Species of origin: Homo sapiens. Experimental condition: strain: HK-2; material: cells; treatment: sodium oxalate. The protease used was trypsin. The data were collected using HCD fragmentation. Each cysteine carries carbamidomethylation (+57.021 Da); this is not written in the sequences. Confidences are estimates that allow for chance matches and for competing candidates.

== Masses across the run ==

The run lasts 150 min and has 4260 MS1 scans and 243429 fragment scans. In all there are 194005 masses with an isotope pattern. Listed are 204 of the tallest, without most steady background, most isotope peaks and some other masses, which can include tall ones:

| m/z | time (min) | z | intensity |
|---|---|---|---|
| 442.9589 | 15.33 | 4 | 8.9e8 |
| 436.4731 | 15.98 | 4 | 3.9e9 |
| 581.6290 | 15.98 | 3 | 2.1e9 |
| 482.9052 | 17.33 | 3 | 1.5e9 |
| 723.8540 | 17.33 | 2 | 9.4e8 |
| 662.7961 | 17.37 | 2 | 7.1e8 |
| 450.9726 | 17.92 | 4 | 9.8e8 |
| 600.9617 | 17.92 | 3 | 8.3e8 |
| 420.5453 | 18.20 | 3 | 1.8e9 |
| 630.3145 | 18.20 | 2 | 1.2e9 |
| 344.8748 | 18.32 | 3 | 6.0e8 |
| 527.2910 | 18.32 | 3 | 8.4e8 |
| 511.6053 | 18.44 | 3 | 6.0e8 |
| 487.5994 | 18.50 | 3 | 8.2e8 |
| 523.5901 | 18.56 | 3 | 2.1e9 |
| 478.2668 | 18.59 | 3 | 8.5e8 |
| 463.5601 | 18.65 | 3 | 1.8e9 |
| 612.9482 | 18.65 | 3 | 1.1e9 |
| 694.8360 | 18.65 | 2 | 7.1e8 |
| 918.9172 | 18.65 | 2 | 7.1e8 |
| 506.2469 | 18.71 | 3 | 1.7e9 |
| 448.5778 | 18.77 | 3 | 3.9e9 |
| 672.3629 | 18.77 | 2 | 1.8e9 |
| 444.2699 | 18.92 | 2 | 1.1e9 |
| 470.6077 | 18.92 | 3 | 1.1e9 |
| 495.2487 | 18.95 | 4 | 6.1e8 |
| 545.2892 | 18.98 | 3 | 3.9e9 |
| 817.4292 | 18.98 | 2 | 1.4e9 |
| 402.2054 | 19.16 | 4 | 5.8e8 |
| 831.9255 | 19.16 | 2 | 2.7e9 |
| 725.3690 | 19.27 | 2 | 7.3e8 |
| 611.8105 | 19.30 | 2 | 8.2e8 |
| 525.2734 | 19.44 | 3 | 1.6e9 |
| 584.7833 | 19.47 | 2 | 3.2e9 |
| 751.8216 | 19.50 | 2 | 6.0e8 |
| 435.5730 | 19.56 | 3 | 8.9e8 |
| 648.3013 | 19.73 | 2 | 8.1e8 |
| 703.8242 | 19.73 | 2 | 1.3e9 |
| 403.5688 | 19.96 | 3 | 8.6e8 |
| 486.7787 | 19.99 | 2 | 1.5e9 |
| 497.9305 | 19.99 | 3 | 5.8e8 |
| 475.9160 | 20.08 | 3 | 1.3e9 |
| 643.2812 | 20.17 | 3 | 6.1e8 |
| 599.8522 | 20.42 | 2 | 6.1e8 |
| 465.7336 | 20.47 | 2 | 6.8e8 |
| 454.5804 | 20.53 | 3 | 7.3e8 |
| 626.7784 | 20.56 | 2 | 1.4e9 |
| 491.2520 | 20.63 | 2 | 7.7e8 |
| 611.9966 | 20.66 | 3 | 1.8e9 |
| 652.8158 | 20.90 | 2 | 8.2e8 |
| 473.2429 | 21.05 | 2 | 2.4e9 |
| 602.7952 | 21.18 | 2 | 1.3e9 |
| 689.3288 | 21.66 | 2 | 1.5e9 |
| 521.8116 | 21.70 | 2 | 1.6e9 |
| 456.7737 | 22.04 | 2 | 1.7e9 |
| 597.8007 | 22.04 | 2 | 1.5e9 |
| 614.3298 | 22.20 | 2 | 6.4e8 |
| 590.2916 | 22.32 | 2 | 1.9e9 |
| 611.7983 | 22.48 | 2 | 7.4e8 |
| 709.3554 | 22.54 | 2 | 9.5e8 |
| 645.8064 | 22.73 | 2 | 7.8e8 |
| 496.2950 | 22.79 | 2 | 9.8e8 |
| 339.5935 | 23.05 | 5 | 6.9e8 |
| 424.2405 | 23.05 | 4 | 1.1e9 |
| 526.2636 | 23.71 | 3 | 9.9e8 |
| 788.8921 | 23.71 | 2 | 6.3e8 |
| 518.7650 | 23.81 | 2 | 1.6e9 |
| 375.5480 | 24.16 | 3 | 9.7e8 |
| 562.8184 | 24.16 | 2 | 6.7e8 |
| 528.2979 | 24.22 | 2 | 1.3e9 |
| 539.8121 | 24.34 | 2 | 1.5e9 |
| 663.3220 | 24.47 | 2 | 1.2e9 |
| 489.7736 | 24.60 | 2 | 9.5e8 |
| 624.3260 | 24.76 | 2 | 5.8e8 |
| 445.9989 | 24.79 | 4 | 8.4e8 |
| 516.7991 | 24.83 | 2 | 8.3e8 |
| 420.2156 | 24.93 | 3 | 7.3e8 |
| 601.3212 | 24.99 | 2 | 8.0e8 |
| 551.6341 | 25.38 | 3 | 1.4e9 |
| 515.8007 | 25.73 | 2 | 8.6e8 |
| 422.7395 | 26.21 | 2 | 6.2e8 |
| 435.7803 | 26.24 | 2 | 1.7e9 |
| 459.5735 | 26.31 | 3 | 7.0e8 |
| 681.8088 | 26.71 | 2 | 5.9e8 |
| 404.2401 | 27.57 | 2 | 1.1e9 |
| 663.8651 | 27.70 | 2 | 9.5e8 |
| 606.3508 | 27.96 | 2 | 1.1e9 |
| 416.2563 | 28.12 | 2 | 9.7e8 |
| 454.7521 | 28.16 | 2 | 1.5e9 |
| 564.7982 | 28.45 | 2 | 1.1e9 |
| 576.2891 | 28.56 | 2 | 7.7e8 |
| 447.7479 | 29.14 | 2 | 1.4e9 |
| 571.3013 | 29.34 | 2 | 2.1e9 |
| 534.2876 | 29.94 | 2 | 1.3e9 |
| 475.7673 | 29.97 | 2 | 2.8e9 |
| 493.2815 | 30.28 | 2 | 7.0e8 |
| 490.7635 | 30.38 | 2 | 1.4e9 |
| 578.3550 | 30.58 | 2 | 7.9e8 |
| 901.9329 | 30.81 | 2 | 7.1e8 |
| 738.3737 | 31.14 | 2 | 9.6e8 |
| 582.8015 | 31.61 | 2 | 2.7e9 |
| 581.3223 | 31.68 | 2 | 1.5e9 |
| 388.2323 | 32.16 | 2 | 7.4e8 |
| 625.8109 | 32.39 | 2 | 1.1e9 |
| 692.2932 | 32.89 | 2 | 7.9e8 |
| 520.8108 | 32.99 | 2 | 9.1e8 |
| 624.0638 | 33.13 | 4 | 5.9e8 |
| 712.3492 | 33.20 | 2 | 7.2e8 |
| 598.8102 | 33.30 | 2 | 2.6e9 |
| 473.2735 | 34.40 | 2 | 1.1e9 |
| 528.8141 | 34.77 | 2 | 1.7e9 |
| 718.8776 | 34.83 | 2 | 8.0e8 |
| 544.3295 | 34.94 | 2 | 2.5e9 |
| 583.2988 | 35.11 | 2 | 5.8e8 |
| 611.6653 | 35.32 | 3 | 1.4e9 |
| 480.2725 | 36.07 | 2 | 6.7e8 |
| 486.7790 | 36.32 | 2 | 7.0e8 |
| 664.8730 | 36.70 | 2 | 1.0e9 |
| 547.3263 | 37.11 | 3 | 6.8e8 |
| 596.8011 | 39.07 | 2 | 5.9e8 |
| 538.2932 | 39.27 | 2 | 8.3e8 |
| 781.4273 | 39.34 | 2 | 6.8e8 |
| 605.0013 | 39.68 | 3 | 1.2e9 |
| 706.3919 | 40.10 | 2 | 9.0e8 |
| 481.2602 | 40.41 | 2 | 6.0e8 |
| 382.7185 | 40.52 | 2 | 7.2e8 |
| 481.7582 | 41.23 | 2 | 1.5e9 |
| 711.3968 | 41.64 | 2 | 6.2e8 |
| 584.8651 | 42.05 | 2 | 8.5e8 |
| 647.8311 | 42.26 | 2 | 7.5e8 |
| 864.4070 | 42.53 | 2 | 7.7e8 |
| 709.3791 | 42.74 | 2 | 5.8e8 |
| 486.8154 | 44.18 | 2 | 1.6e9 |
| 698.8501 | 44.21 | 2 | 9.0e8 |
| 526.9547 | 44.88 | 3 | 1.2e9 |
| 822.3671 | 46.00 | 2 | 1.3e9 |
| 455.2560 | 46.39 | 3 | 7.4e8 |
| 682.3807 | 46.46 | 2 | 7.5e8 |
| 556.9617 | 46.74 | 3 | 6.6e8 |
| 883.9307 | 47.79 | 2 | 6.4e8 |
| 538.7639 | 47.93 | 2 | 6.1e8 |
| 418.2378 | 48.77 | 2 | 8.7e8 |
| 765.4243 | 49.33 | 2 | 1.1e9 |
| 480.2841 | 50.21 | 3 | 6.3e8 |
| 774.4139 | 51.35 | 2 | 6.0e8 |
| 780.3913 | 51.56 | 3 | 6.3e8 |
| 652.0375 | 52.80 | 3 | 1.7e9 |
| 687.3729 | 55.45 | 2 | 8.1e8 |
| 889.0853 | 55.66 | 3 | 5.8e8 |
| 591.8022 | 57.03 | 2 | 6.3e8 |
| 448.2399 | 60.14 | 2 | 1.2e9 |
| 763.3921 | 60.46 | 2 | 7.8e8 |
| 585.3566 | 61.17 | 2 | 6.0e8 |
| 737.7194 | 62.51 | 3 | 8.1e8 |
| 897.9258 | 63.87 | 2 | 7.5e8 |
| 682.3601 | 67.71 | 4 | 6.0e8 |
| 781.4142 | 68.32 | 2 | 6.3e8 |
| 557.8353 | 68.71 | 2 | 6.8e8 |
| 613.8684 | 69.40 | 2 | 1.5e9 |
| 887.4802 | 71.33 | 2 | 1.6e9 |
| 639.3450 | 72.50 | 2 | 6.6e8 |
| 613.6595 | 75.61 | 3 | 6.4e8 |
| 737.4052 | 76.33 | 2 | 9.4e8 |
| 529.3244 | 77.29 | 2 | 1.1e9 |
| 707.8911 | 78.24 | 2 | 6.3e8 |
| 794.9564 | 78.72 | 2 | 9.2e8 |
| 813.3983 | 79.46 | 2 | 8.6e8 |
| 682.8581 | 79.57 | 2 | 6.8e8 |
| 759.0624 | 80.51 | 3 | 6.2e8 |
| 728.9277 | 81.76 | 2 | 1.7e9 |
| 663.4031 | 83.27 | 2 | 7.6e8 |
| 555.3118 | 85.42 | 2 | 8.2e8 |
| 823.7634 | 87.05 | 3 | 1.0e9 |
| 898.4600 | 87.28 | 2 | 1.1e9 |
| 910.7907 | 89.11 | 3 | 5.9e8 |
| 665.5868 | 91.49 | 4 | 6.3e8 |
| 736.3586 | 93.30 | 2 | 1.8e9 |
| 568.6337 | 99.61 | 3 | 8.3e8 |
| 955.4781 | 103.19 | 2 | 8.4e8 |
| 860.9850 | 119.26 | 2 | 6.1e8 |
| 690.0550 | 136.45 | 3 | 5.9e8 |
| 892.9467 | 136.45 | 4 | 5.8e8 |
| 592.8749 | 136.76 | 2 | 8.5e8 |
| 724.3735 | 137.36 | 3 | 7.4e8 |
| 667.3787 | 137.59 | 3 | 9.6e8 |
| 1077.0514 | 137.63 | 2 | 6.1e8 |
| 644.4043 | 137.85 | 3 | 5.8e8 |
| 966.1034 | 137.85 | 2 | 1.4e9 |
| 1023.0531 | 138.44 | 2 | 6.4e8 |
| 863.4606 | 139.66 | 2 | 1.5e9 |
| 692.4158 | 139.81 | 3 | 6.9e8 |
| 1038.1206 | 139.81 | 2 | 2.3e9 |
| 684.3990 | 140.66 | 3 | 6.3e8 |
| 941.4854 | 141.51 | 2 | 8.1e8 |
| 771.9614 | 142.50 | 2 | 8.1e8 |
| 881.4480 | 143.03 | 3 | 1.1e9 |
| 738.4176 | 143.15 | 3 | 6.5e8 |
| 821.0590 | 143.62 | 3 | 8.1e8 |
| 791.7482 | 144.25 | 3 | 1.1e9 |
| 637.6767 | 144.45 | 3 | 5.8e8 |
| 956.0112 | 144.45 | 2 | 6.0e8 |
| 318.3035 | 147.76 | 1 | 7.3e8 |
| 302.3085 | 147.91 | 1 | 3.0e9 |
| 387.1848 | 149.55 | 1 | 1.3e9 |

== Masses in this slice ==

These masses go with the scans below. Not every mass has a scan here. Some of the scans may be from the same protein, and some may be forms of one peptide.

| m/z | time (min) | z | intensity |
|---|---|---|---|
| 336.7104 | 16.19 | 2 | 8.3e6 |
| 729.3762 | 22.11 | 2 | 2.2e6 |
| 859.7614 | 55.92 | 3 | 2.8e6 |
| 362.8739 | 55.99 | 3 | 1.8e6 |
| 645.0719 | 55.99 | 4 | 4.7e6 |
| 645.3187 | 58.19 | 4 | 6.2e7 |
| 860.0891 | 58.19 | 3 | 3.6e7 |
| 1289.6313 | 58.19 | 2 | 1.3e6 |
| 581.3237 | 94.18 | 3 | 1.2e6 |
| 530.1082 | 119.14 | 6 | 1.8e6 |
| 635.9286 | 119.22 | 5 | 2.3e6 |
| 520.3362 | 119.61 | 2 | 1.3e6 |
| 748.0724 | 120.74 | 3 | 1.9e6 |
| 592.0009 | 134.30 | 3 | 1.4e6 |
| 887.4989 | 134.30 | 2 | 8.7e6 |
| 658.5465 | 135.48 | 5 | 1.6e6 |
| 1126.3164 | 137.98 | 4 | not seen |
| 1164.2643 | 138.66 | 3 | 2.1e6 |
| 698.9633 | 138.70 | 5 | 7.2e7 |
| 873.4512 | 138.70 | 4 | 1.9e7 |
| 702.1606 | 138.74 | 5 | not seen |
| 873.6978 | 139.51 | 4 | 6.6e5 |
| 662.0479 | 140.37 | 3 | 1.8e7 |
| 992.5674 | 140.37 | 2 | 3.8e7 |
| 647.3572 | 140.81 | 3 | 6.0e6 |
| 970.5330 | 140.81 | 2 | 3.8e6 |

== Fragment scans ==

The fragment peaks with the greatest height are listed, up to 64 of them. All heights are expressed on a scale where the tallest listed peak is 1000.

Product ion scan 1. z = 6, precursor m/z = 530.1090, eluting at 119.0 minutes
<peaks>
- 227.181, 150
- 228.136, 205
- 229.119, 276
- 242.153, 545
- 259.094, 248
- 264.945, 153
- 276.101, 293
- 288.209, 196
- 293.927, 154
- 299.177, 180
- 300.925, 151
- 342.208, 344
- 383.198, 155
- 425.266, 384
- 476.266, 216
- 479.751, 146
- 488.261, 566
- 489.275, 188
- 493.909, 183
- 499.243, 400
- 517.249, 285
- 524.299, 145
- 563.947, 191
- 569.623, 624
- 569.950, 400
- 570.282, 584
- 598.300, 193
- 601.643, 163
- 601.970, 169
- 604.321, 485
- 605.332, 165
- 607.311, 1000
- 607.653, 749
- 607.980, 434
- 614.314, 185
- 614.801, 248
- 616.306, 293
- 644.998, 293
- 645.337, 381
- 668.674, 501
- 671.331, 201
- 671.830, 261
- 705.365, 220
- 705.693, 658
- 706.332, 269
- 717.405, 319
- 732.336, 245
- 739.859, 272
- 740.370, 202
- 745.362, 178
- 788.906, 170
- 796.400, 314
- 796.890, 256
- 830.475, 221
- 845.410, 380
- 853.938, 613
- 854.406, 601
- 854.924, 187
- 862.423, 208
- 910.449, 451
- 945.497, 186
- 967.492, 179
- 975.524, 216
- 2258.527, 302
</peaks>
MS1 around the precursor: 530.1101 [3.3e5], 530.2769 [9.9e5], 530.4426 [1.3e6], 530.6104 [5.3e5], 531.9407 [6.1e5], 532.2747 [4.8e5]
Top hit: IQMGSVEEAVQALIDLHNHDLGENHHLR (99%)
Protein: Polypyrimidine tract-binding protein 1 (PTBP1, P26599)
Identified fragments:
y2	288.21
y3	425.27
y7	862.42
y8	975.52
y8 2+	488.26
y10 2+	614.31
y11 2+	671.33
y12 2+	739.86
y13 2+	796.40
y14 3+	569.62
y15 2+	910.45
y15 3+	607.31
y16 3+	645.00
y17 3+	668.67
b2	242.15
b5	517.25
b6	616.31
b7	745.36
y7-NH3	845.41
y8-NH3 2+	479.75
b5-H2O	499.24
b6-H2O	598.30
int MGS	276.10
int AVQ	299.18
int LID	342.21
y16 3+ iso1	645.34
y11 2+ iso1	671.83

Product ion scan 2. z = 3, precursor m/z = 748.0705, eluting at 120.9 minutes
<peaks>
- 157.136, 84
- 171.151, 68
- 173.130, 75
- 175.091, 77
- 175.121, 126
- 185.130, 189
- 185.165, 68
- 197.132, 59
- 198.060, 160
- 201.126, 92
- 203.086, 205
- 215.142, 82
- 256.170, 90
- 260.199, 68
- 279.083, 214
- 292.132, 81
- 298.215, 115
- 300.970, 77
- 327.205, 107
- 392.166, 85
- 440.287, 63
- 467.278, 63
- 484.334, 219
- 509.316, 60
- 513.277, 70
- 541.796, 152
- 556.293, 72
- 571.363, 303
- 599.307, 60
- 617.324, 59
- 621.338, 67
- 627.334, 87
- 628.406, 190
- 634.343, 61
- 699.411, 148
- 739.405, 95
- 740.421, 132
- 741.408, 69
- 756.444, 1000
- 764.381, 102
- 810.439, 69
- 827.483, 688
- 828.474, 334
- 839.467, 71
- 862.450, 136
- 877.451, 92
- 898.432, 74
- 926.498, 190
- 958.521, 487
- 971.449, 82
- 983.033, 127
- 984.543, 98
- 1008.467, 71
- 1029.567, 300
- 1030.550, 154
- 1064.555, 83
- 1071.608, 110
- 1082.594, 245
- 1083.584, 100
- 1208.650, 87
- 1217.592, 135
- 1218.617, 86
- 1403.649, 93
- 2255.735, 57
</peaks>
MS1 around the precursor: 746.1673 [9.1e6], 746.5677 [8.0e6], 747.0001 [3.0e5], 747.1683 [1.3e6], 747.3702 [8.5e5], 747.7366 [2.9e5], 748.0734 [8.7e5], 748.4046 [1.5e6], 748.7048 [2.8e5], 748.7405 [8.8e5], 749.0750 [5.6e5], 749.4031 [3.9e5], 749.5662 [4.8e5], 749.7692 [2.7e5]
Top hit: LALAASAAAVDAGMAMAGQSPVLR (99%)
Protein: Polypyrimidine tract-binding protein 1 (PTBP1, P26599)
Identified fragments:
y1	175.12
y4	484.33
y5	571.36
y6	699.41
y7	756.44
y8	827.48
y9	958.52
y10	1029.57
b2	185.13
b3	298.22
b5	440.29
b9	740.42
b13	1082.59
y7-NH3	739.41
y8-NH3	810.44
b6-H2O	509.32
a2	157.14
int MA-CO	175.09
int PV	197.13
int MA	203.09
int ALA	256.17
int ALAA	327.21

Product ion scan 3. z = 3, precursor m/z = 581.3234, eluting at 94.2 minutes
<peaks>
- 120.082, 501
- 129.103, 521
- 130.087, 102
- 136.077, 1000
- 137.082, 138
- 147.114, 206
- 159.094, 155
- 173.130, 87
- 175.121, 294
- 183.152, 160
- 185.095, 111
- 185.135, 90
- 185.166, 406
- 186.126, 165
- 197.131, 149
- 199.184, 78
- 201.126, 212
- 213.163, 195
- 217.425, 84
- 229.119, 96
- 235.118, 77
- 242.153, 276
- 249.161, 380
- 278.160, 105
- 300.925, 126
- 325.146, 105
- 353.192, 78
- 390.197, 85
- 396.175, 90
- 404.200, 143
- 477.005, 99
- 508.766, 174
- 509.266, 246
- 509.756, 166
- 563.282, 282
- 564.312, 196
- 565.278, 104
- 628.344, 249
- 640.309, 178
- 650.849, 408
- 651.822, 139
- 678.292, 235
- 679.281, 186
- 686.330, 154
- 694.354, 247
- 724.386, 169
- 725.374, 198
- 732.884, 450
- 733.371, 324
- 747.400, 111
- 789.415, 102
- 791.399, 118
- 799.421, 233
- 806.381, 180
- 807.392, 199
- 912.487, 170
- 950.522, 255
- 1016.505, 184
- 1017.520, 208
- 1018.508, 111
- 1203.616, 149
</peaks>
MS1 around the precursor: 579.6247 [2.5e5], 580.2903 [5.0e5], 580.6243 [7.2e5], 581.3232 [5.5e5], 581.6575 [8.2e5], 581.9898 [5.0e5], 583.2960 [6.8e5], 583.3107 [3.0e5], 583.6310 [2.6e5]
Top hit: AGLLSPYQILHECLK (99%)
Protein: Microprocessor complex subunit DGCR8 (DGCR8, Q8WYQ5)
Identified fragments:
y1	147.11
y5	686.33
y6	799.42
y7	912.49
y9	1203.62
y10 2+	650.85
y11 2+	694.35
b3	242.15
y1-H2O	129.10
y1-NH3	130.09
b13-H2O 2+	732.88
b13-NH3 2+	733.37
b14-H2O 2+	789.42
immonium Y	136.08
immonium Y iso1	137.08

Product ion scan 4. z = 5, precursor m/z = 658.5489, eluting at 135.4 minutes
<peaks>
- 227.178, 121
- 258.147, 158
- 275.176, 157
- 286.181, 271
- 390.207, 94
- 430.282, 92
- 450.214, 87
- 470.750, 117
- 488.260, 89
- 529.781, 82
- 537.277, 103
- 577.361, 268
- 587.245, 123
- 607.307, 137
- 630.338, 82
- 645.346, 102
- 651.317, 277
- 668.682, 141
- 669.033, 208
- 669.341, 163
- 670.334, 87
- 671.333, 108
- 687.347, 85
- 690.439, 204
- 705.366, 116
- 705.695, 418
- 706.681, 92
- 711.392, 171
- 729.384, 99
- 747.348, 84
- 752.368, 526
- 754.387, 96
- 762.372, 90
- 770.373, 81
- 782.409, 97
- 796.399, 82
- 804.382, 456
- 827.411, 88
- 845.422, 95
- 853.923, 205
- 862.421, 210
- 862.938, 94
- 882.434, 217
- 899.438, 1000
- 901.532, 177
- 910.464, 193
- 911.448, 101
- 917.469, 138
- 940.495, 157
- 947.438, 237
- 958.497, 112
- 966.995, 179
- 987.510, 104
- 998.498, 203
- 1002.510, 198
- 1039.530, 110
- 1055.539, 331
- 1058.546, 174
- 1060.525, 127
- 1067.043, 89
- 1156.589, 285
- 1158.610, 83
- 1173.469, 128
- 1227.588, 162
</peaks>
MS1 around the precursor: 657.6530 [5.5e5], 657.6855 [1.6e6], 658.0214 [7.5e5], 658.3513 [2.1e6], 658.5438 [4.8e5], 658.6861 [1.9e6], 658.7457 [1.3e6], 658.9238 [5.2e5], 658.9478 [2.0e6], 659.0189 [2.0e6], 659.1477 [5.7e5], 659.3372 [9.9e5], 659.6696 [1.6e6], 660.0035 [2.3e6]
Compared with scan 1, this peptide measures about 113.10 Da heavier. Shared peaks include scan 1's y7, y8 2+, y11 2+, y13 2+, y15 2+, y15 3+ and y17 3+. Shifted by that mass: scan 1's b5 to 630.34 (b6 here).
Top hit: LIQMGSVEEAVQALIDLHNHDLGENHHLR (90%)
Protein: Polypyrimidine tract-binding protein 1 (PTBP1, P26599)
Identified fragments:
y7	862.42
y8 2+	488.26
y10	1227.59
y11 2+	671.33
y13 2+	796.40
y14 2+	853.92
y15 2+	910.46
y15 3+	607.31
y16 2+	967.00
y17 2+	1002.51
y17 3+	668.68
b2	227.18
b6	630.34
b7	729.38
y7-NH3	845.42
y8-NH3	958.50
b7-H2O	711.39

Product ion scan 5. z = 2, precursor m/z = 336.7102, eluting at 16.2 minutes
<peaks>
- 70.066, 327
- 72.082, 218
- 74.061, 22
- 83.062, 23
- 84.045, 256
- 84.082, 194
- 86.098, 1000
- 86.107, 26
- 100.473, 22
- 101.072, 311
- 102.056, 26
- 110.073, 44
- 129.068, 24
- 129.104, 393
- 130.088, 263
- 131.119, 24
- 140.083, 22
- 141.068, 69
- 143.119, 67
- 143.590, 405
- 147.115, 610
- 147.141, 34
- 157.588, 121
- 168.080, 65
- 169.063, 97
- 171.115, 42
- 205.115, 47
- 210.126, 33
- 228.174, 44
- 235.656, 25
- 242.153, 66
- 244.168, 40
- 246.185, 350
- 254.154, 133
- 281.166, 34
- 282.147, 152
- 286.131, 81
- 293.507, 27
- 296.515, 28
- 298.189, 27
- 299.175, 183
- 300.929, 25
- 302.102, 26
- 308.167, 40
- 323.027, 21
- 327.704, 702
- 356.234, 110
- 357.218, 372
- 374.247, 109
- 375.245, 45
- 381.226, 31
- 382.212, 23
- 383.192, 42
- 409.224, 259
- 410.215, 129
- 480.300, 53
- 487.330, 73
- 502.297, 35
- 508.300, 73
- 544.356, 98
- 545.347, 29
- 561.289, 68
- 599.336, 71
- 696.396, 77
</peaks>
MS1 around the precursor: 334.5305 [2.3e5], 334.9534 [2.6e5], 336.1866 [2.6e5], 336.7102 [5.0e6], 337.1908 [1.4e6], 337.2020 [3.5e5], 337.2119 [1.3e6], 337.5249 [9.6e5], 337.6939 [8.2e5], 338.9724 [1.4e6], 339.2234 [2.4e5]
Top hit: GALGQVK (95%)
Protein: Microprocessor complex subunit DGCR8 (DGCR8, Q8WYQ5)
Identified fragments:
y1	147.12
y2	246.19
y3	374.25
y5	544.36
b2	129.07
b3	242.15
b4	299.18
y1-H2O	129.10
y1-NH3	130.09
y2-H2O	228.17
y3-H2O	356.23
y3-NH3	357.22
b4-H2O	281.17
b5-H2O	409.22
b6-H2O	508.30
a2	101.07
precursor-H2O 2+	327.70
int LG-CO	143.12
int LG	171.12
immonium V	72.08
immonium Q-NH3	84.05
immonium K-NH3	84.08
immonium L/I	86.10

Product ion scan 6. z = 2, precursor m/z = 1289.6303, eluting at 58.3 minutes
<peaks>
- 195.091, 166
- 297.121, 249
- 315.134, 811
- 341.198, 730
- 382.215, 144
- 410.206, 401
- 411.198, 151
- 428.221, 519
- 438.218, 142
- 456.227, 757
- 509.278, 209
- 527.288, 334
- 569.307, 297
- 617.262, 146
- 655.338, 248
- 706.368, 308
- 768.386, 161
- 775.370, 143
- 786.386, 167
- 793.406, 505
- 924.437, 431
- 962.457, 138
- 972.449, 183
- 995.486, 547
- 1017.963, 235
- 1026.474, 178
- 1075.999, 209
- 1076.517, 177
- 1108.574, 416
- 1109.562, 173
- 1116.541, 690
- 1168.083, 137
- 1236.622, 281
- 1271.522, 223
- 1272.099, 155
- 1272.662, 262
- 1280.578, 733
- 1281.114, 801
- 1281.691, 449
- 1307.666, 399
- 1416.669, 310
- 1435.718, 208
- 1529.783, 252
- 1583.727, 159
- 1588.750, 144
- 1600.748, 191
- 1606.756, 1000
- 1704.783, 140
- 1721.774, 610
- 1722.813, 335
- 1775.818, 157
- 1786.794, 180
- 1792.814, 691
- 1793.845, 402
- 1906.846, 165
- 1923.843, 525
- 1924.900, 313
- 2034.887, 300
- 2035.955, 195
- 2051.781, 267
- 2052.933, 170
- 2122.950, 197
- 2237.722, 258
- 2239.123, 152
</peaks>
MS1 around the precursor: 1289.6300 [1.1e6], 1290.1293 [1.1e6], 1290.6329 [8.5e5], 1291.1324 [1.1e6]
Top hit: ENALVQMADGNQAQLAMSHLN(deam)GHK (99%)
Protein: Polypyrimidine tract-binding protein 1 (PTBP1, P26599)
Identified fragments:
y3	341.20
y4	456.23
y5	569.31
y6	706.37
y7	793.41
y8	924.44
y9	995.49
y10	1108.57
y11	1236.62
y12	1307.67
y13	1435.72
y14 2+	775.37
y15	1606.76
y16	1721.77
y17	1792.81
y18	1923.84
y18 2+	962.46
y19 2+	1026.47
y20 2+	1076.00
y22 2+	1168.08
b3	315.13
b4	428.22
b5	527.29
b6	655.34
b7	786.39
b9	972.45
b15	1583.73
y15-H2O	1588.75
y16-NH3	1704.78
y17-NH3	1775.82
y18-NH3	1906.85
y19-NH3	2034.89
y19-NH3 2+	1017.96
b3-H2O	297.12
b4-H2O	410.21
b4-NH3	411.20
b5-H2O	509.28
b7-H2O	768.39
precursor-NH3 2+	1281.11
int GH	195.09

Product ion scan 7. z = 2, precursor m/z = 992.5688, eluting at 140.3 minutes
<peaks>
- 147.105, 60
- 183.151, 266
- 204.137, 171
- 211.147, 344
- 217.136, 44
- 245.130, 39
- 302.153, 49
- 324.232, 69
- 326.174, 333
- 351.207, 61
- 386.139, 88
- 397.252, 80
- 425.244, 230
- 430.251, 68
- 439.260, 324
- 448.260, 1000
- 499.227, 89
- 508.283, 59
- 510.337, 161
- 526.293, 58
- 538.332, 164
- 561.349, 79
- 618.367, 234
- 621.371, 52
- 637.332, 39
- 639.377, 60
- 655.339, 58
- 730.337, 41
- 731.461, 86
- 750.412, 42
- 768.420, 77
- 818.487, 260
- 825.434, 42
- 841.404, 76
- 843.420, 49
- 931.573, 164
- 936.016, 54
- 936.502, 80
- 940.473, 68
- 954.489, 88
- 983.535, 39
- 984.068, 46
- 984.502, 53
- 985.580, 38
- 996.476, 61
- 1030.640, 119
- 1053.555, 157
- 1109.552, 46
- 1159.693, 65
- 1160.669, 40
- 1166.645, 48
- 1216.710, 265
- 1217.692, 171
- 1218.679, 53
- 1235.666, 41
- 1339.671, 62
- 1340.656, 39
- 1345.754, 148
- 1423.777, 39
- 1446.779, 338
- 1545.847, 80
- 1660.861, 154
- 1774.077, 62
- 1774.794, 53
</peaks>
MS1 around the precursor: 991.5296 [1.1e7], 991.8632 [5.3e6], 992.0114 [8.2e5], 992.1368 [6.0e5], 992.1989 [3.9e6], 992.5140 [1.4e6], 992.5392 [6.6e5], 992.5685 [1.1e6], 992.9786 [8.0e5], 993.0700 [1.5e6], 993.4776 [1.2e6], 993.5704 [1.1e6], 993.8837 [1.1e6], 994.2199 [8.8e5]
Top hit: LPIDVTEGEVISLGLPFGK (99%)
Protein: Polypyrimidine tract-binding protein 1 (PTBP1, P26599)
Identified fragments:
y2	204.14
y3	351.21
y4	448.26
y5	561.35
y6	618.37
y7	731.46
y8	818.49
y9	931.57
y10	1030.64
y11	1159.69
y12	1216.71
y13	1345.75
y18 2+	936.02
b2	211.15
b3	324.23
b4	439.26
b5	538.33
b6	639.38
b7	768.42
b8	825.43
b9	954.49
b10	1053.56
b11	1166.65
b14	1423.78
y4-H2O	430.25
b6-H2O	621.37
b7-H2O	750.41
b12-H2O	1235.67
a2	183.15
a5	510.34
int PF-CO	217.14
int PF	245.13
int PFG	302.15
int PID	326.17
int PIDV	425.24
int PIDVT	526.29
int PIDVTE	655.34

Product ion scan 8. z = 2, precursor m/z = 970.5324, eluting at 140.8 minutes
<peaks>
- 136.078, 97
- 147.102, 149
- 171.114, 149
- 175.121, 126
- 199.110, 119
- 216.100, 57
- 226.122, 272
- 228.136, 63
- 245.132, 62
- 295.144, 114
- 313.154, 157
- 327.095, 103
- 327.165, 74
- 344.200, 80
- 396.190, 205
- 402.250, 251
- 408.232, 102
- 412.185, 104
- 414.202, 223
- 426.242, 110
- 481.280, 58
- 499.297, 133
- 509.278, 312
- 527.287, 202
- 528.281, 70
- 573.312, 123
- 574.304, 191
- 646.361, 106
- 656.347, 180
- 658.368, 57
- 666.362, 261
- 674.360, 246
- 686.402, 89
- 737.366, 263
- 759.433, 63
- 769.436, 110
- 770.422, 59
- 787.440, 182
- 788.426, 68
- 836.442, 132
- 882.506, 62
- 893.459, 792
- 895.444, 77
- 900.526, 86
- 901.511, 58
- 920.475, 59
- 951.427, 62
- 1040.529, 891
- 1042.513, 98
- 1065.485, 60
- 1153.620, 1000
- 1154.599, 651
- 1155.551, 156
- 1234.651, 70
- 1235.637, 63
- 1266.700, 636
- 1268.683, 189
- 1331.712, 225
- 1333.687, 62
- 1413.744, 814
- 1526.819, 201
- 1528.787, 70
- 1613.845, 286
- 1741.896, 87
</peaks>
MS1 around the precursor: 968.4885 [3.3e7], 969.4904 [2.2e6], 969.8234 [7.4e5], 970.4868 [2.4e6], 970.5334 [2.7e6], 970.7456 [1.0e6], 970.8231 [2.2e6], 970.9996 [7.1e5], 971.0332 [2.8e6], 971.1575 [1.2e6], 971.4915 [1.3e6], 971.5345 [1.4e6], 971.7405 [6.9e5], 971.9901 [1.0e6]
Top hit: TPQSLFILFGVYGDVQR (99%)
Protein: Polypyrimidine tract-binding protein 1 (PTBP1, P26599)
Identified fragments:
y1	175.12
y3	402.25
y5	574.30
y6	737.37
y7	836.44
y8	893.46
y9	1040.53
y10	1153.62
y11	1266.70
y12	1413.74
b2	199.11
b3	327.17
b4	414.20
b5	527.29
b6	674.36
b7	787.44
b8	900.53
b4-H2O	396.19
b5-H2O	509.28
b6-H2O	656.35
b7-H2O	769.44
b7-NH3	770.42
b8-H2O	882.51
a2	171.11
a5	499.30
a6	646.36
int QS	216.10
int PQ	226.12
int VQ	228.14
int PQS-H2O	295.14
int PQS	313.15
int PQSL	426.24
int PQSLF	573.31
immonium Y	136.08

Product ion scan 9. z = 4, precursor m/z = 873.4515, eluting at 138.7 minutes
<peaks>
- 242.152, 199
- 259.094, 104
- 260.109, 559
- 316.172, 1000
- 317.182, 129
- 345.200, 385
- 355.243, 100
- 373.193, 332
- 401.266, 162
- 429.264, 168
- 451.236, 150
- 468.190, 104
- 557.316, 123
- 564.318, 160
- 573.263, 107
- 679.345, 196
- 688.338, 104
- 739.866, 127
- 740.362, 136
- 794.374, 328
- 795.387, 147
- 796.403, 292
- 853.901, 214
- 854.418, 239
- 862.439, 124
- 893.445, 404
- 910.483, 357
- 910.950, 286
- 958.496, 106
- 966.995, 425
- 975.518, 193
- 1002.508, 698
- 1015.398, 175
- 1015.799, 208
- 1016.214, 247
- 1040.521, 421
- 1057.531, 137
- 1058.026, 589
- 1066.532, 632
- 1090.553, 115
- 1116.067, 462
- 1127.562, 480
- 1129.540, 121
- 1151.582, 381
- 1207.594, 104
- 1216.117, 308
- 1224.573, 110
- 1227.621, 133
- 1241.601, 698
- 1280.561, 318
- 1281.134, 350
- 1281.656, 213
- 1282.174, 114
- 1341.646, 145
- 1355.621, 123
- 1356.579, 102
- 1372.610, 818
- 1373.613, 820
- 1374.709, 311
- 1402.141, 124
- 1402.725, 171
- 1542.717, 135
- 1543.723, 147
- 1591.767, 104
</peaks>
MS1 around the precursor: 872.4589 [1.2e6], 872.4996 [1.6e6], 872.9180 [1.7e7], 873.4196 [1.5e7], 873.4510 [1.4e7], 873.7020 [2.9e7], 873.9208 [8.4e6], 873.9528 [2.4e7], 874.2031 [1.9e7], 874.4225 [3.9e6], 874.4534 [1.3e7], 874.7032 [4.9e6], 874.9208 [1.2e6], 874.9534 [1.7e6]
Compared with scan 4, this peptide measures about 202.07 Da heavier. Recurring here: that scan's y7, y13 2+, y16 2+ and y17 2+.
Top hit: MALIQMGSVEEAVQALIDLHNHDLGENHHLR (99%)
Protein: Polypyrimidine tract-binding protein 1 (PTBP1, P26599)
Identified fragments:
y7	862.44
y8	975.52
y9	1090.55
y10	1227.62
y11	1341.65
y12 2+	739.87
y13	1591.77
y13 2+	796.40
y14 2+	853.90
y16 2+	967.00
y17 2+	1002.51
y18 2+	1066.53
y19 2+	1116.07
y20 2+	1151.58
y21 2+	1216.12
b3	316.17
b5	557.32
y8-NH3	958.50
y18-H2O 2+	1057.53
y18-NH3 2+	1058.03
y21-NH3 2+	1207.59
int IQM	373.19
y12 2+ iso1	740.36

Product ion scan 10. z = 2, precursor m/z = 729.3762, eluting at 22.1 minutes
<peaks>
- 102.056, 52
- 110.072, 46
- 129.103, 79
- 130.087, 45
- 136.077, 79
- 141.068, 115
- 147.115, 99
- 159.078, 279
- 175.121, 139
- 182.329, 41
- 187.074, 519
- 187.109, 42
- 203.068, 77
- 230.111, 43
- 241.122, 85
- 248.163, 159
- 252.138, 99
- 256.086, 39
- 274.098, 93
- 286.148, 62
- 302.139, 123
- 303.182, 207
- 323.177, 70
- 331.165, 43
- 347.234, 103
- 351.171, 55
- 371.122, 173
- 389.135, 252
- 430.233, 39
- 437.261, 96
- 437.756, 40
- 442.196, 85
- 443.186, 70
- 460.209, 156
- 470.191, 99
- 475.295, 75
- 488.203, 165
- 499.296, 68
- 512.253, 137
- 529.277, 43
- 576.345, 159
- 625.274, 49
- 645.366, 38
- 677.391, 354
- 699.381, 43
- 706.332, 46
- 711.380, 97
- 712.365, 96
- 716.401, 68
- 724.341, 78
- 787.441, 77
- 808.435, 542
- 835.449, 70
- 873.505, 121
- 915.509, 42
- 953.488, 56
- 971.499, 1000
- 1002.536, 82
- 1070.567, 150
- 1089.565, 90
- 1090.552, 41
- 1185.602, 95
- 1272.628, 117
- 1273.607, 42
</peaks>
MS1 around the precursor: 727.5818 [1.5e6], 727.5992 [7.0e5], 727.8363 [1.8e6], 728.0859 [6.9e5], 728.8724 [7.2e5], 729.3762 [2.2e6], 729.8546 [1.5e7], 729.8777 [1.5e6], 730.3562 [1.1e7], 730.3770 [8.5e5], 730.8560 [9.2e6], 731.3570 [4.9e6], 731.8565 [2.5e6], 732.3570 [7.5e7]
Top hit: EPAASSQAAVEELR (90%)
Protein: SH3 domain-containing kinase-binding protein 1 (SH3KBP1, Q96B97)
Identified fragments:
y1	175.12
y5	645.37
y6	716.40
y7	787.44
y8	915.51
y9	1002.54
y10	1089.57
y6-NH3	699.38
b4-H2O	351.17
b8-H2O	724.34
a1	102.06

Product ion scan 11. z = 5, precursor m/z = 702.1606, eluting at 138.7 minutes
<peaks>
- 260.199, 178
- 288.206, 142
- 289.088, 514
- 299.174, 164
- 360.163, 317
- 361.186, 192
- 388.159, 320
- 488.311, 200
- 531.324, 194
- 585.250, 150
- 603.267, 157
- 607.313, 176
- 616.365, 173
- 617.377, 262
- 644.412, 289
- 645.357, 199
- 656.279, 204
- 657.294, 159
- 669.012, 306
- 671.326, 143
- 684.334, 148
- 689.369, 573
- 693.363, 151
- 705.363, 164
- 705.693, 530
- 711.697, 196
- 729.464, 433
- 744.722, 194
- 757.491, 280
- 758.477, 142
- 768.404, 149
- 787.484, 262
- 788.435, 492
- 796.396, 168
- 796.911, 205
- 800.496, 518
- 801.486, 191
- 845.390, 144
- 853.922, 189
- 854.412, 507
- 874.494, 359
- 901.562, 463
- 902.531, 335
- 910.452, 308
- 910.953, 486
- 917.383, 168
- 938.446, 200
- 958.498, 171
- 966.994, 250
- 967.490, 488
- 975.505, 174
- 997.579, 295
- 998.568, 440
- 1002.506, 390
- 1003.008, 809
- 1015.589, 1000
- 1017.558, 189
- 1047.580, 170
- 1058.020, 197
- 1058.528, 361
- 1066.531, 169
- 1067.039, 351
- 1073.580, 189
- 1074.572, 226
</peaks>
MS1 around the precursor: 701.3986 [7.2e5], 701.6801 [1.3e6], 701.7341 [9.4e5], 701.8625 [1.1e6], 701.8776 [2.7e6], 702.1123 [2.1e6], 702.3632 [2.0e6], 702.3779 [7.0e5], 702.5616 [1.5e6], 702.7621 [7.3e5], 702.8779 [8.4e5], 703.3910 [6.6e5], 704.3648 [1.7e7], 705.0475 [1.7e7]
Relative to scan 9, the neutral mass is about 15.99 Da heavier. The peaks in common include that scan's y8, y13 2+, y16 2+, y17 2+ and y18 2+.
Top hit: MALIQM(ox)GSVEEAVQALIDLHNHDLGENHHLR (75%); M(ox)ALIQMGSVEEAVQALIDLHNHDLGENHHLR (10%)
The fragments leave the site open.
Protein: Polypyrimidine tract-binding protein 1 (PTBP1, P26599)
Identified fragments for the first candidate:
y2	288.21
y8	975.51
y11 2+	671.33
y13 2+	796.40
y14 2+	853.92
y15 2+	910.45
y15 3+	607.31
y16 2+	966.99
y17 2+	1002.51
y18 2+	1066.53
y7-NH3	845.39
y8-NH3	958.50
y18-NH3 2+	1058.02
y15 2+ iso1	910.95
y16 2+ iso1	967.49
y17 2+ iso1	1003.01
y18-NH3 2+ iso1	1058.53
y18 2+ iso1	1067.04

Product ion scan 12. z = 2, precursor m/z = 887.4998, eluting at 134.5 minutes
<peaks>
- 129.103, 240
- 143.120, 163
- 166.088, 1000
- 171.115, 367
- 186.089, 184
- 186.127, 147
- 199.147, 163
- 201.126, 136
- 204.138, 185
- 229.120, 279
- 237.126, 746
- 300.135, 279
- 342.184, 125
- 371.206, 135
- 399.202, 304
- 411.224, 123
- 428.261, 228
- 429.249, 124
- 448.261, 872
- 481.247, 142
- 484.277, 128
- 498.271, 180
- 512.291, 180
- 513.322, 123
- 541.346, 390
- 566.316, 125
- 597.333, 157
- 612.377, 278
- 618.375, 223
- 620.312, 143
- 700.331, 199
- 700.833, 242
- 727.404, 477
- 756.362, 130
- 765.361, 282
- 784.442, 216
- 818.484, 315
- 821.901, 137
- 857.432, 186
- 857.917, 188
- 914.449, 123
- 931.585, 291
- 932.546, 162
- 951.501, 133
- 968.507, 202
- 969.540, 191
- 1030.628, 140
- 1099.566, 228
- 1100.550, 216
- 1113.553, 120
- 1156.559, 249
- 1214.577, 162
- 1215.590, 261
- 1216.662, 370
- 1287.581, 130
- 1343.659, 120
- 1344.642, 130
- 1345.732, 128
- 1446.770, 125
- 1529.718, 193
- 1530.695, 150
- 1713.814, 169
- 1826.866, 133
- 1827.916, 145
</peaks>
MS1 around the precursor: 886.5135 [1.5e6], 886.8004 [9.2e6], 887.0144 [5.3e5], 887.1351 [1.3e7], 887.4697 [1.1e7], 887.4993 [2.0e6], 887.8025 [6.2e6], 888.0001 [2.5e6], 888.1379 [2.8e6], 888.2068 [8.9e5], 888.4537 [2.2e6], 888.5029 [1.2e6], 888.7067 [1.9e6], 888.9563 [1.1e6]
Compared with scan 7, the neutral mass is about 210.14 Da lighter. The peaks in common include that scan's y2, y4, y6, y8, y9, y10 and y13. Shifted by that mass: that scan's b4 to 229.12 (b2 here).
Top hit: IDVTEGEVISLGLPFGK (90%)
Protein: Polypyrimidine tract-binding protein 1 (PTBP1, P26599)
Identified fragments:
y2	204.14
y4	448.26
y6	618.38
y8	818.48
y9	931.59
y10	1030.63
y13	1345.73
y14	1446.77
b2	229.12
y1-H2O	129.10
y2-H2O	186.13
b4-H2O	411.22
a2	201.13

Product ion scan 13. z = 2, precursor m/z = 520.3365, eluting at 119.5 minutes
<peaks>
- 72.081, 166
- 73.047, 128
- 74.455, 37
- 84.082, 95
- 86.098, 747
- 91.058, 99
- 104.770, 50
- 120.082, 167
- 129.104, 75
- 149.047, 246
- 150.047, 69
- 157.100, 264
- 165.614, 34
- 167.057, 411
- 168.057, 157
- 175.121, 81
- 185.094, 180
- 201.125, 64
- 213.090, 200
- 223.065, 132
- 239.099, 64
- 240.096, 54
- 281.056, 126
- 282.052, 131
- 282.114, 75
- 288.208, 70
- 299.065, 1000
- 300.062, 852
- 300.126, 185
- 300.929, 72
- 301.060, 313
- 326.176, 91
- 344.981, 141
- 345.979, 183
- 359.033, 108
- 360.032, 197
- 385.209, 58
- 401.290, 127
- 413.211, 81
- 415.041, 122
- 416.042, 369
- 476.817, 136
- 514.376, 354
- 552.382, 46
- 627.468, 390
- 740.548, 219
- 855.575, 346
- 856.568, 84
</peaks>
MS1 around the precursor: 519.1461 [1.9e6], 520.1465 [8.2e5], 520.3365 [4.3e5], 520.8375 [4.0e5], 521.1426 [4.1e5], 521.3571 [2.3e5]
Top hit: SPDLLLLLR (99%)
Protein: Negative elongation factor B (NELFB, Q8WX92)
Identified fragments:
y1	175.12
y2	288.21
y3	401.29
y4	514.38
y5	627.47
y6	740.55
y7	855.58
y8 2+	476.82
b2	185.09
b3	300.13
b4	413.21
b3-H2O	282.11
a2	157.10
a4	385.21
int PDL	326.18
immonium L/I	86.10

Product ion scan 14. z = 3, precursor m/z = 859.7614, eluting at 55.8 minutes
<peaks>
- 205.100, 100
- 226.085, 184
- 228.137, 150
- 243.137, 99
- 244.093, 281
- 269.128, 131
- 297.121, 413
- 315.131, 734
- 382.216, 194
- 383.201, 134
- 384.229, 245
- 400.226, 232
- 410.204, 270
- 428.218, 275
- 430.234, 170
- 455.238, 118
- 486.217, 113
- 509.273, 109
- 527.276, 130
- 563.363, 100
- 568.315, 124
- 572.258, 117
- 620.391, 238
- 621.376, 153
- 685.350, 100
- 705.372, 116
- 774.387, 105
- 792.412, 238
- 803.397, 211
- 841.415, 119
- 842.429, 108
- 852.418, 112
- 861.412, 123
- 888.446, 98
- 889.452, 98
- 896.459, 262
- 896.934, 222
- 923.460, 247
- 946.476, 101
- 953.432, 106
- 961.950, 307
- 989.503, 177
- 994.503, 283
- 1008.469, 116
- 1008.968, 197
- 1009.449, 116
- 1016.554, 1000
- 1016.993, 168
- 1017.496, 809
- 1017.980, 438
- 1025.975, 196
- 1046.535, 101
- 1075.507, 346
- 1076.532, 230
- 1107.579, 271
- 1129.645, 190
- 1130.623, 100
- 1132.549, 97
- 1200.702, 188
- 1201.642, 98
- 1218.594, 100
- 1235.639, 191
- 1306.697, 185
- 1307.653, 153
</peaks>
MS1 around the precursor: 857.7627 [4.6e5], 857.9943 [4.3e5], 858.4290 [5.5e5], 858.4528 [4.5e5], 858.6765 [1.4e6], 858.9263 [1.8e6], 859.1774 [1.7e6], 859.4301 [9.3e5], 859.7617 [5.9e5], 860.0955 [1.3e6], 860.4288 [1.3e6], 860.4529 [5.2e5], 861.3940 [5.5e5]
Against scan 6, the neutral mass is about 0.98 Da lighter. Shared peaks include scan 6's b3, b4 and b5. Shifted by that mass: scan 6's y4 to 455.24, y5 to 568.32, y6 to 705.37, y7 to 792.41, y8 to 923.46.
Top hit: ENALVQMADGNQAQLAMSHLNGHK (99%)
Protein: Polypyrimidine tract-binding protein 1 (PTBP1, P26599)
Identified fragments:
y4	455.24
y5	568.32
y6	705.37
y7	792.41
y8	923.46
y9	994.50
y10	1107.58
y11	1235.64
y15 2+	803.40
y18 2+	961.95
y19 2+	1025.98
y20 2+	1075.51
b2	244.09
b3	315.13
b4	428.22
b5	527.28
y7-H2O	774.39
y11-NH3	1218.59
y18-NH3 2+	953.43
y19-H2O 2+	1016.99
b2-H2O	226.09
b3-H2O	297.12
b4-H2O	410.20
b5-H2O	509.27
int VQ	228.14

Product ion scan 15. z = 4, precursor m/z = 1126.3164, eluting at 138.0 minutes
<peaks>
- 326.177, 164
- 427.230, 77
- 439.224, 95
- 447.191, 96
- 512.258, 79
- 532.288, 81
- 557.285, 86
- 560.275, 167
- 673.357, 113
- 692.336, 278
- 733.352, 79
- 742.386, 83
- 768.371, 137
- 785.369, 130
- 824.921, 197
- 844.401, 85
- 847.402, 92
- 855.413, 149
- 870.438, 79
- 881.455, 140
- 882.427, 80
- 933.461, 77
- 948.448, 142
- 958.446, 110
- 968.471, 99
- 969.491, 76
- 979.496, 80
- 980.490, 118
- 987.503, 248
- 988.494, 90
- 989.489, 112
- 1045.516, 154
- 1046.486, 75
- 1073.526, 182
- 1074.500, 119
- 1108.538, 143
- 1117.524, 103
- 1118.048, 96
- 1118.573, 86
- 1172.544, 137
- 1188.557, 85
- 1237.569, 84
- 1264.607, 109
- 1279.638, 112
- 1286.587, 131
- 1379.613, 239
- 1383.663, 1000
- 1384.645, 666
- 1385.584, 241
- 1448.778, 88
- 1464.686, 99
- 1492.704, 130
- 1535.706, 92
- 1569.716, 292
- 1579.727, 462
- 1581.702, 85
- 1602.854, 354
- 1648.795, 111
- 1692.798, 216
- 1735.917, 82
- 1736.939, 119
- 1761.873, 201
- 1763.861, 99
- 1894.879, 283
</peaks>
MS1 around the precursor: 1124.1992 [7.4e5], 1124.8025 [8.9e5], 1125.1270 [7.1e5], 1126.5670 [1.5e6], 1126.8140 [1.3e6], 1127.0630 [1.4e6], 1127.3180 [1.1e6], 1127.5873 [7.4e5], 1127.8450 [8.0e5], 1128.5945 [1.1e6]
Top hit: SPIMQGNTEQHQLALISQLCGSITPEVWPNVDNYELYEK (90%)
Protein: Cyclin-dependent kinase 9 (CDK9, P50750)
Identified fragments:
y3	439.22
y6	844.40
y9	1172.54
y10	1286.59
y11	1383.66
y11 2+	692.34
y12	1569.72
y12 2+	785.37
y15	1894.88
b5	557.29
b9	958.45
b13	1464.69
b14	1535.71
b14 2+	768.37
b15	1648.80
b15 2+	824.92
b16	1761.87
b16 2+	881.46
y17-NH3 2+	1046.49
y19-H2O 2+	1118.05
b18-NH3 2+	980.49
b22-H2O 2+	1188.56
b32-H2O 2+	1763.86

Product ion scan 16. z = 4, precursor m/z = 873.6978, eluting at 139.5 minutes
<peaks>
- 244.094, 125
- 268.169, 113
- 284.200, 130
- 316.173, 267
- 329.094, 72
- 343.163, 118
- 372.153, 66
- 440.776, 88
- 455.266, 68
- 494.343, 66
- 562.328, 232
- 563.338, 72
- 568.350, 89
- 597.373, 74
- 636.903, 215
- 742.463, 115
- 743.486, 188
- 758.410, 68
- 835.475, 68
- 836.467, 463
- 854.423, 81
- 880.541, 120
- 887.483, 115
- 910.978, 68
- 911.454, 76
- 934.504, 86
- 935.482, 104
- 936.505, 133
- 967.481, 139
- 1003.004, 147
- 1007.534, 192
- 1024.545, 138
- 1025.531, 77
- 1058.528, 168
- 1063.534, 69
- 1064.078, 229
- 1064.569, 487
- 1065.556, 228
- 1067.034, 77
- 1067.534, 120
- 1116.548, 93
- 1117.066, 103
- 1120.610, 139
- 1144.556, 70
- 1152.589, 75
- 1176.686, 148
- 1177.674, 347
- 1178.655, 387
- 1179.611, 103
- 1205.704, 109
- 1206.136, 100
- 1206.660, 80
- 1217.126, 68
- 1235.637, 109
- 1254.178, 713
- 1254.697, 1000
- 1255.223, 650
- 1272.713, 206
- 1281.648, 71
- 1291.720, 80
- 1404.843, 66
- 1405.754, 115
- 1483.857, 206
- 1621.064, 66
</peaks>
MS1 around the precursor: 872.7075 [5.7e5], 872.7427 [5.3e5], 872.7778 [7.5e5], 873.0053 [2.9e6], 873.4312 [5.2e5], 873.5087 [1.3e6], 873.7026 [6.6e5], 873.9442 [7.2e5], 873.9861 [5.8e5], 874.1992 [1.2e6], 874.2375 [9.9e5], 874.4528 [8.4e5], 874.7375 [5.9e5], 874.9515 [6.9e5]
Top hit: MALIQMGSVEEAVQALIDLHNHDLGEN(deam)HHLR (35%); MALIQMGSVEEAVQALIDLHN(deam)HDLGENHHLR (20%); something else (45%)
The fragments leave the site open.
Protein: Polypyrimidine tract-binding protein 1 (PTBP1, P26599), if the peptide is right
Identified fragments for the first candidate:
y4	562.33
y16 2+	967.48
y17 2+	1003.00
y18 2+	1067.03
y19 2+	1116.55
y22 3+	854.42
b3	316.17
y18-NH3 2+	1058.53
y18 2+ iso1	1067.53

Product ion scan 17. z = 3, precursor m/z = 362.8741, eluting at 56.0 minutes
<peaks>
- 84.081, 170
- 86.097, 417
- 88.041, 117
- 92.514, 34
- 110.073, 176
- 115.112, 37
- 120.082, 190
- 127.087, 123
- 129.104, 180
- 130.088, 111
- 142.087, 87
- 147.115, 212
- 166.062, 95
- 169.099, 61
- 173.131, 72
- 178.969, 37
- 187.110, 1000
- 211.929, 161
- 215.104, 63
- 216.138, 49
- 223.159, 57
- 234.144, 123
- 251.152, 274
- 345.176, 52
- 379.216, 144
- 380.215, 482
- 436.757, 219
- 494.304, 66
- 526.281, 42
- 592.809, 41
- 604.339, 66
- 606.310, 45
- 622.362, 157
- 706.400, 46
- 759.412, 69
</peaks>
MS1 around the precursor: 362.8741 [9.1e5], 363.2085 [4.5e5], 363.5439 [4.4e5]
Top hit: DVLHQIFSK (99%)
Protein: Polypyrimidine tract-binding protein 1 (PTBP1, P26599) (or a close relative)
Identified fragments:
y1	147.12
y2	234.14
y4	494.30
y5	622.36
y6	759.41
y6 2+	380.22
y7 2+	436.76
b2	215.10
b6	706.40
y1-H2O	129.10
y1-NH3	130.09
y2-H2O	216.14
y5-H2O	604.34
a1	88.04
a2	187.11
int LH-CO	223.16
int LH	251.15
int HQIF	526.28
immonium K-NH3	84.08
immonium L/I	86.10
immonium H	110.07
immonium F	120.08

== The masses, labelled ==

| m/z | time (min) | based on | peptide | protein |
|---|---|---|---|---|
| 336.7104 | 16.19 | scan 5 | GALGQVK | DGCR8 |
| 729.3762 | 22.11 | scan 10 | EPAASSQAAVEELR | SH3KBP1 |
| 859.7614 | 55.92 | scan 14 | ENALVQMADGNQAQLAMSHLNGHK | PTBP1 |
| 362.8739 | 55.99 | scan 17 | DVLHQIFSK | PTBP1 (or a close relative) |
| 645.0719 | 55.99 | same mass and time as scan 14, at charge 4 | ENALVQMADGNQAQLAMSHLNGHK | PTBP1 |
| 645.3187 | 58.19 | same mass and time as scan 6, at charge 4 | ENALVQMADGNQAQLAMSHLN(deam)GHK | PTBP1 |
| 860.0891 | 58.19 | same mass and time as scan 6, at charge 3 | ENALVQMADGNQAQLAMSHLN(deam)GHK | PTBP1 |
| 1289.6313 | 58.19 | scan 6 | ENALVQMADGNQAQLAMSHLN(deam)GHK | PTBP1 |
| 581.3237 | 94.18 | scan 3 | AGLLSPYQILHECLK | DGCR8 |
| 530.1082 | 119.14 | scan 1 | IQMGSVEEAVQALIDLHNHDLGENHHLR | PTBP1 |
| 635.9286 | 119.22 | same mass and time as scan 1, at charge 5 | IQMGSVEEAVQALIDLHNHDLGENHHLR | PTBP1 |
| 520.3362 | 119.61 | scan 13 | SPDLLLLLR | NELFB |
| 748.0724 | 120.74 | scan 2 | LALAASAAAVDAGMAMAGQSPVLR | PTBP1 |
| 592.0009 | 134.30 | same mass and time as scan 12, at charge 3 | IDVTEGEVISLGLPFGK | PTBP1 |
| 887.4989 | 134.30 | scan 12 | IDVTEGEVISLGLPFGK | PTBP1 |
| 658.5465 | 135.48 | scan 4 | LIQMGSVEEAVQALIDLHNHDLGENHHLR | PTBP1 |
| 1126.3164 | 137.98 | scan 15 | SPIMQGNTEQHQLALISQLCGSITPEVWPNVDNYELYEK | CDK9 |
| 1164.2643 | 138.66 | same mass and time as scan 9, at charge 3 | MALIQMGSVEEAVQALIDLHNHDLGENHHLR | PTBP1 |
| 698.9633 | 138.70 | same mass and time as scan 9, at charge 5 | MALIQMGSVEEAVQALIDLHNHDLGENHHLR | PTBP1 |
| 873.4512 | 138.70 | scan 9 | MALIQMGSVEEAVQALIDLHNHDLGENHHLR | PTBP1 |
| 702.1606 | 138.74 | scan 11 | MALIQM(ox)GSVEEAVQALIDLHNHDLGENHHLR (site uncertain) | PTBP1 |
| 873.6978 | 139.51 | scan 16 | MALIQMGSVEEAVQALIDLHNHDLGEN(deam)HHLR (only a guess) | PTBP1, if the peptide is right |
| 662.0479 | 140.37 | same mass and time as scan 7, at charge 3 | LPIDVTEGEVISLGLPFGK | PTBP1 |
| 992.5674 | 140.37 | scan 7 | LPIDVTEGEVISLGLPFGK | PTBP1 |
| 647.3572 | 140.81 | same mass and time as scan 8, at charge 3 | TPQSLFILFGVYGDVQR | PTBP1 |
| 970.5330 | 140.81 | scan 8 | TPQSLFILFGVYGDVQR | PTBP1 |

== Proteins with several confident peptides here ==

- Scans 1, 2, 4, 6, 7, 8, 9, 11, 12, 14 and 17: 9 peptides of Polypyrimidine tract-binding protein 1 (PTBP1, P26599). These scans cover residues 66-84, 162-185, 198-206, 376-392, 401-424 and 519-549 of its 557 residues. 1 of the peptides could also come from a close relative. Scan 16 may belong here too.
- Scans 3 and 5: 2 peptides of Microprocessor complex subunit DGCR8 (DGCR8, Q8WYQ5). These scans cover residues 418-424 and 615-629 of its 773 residues.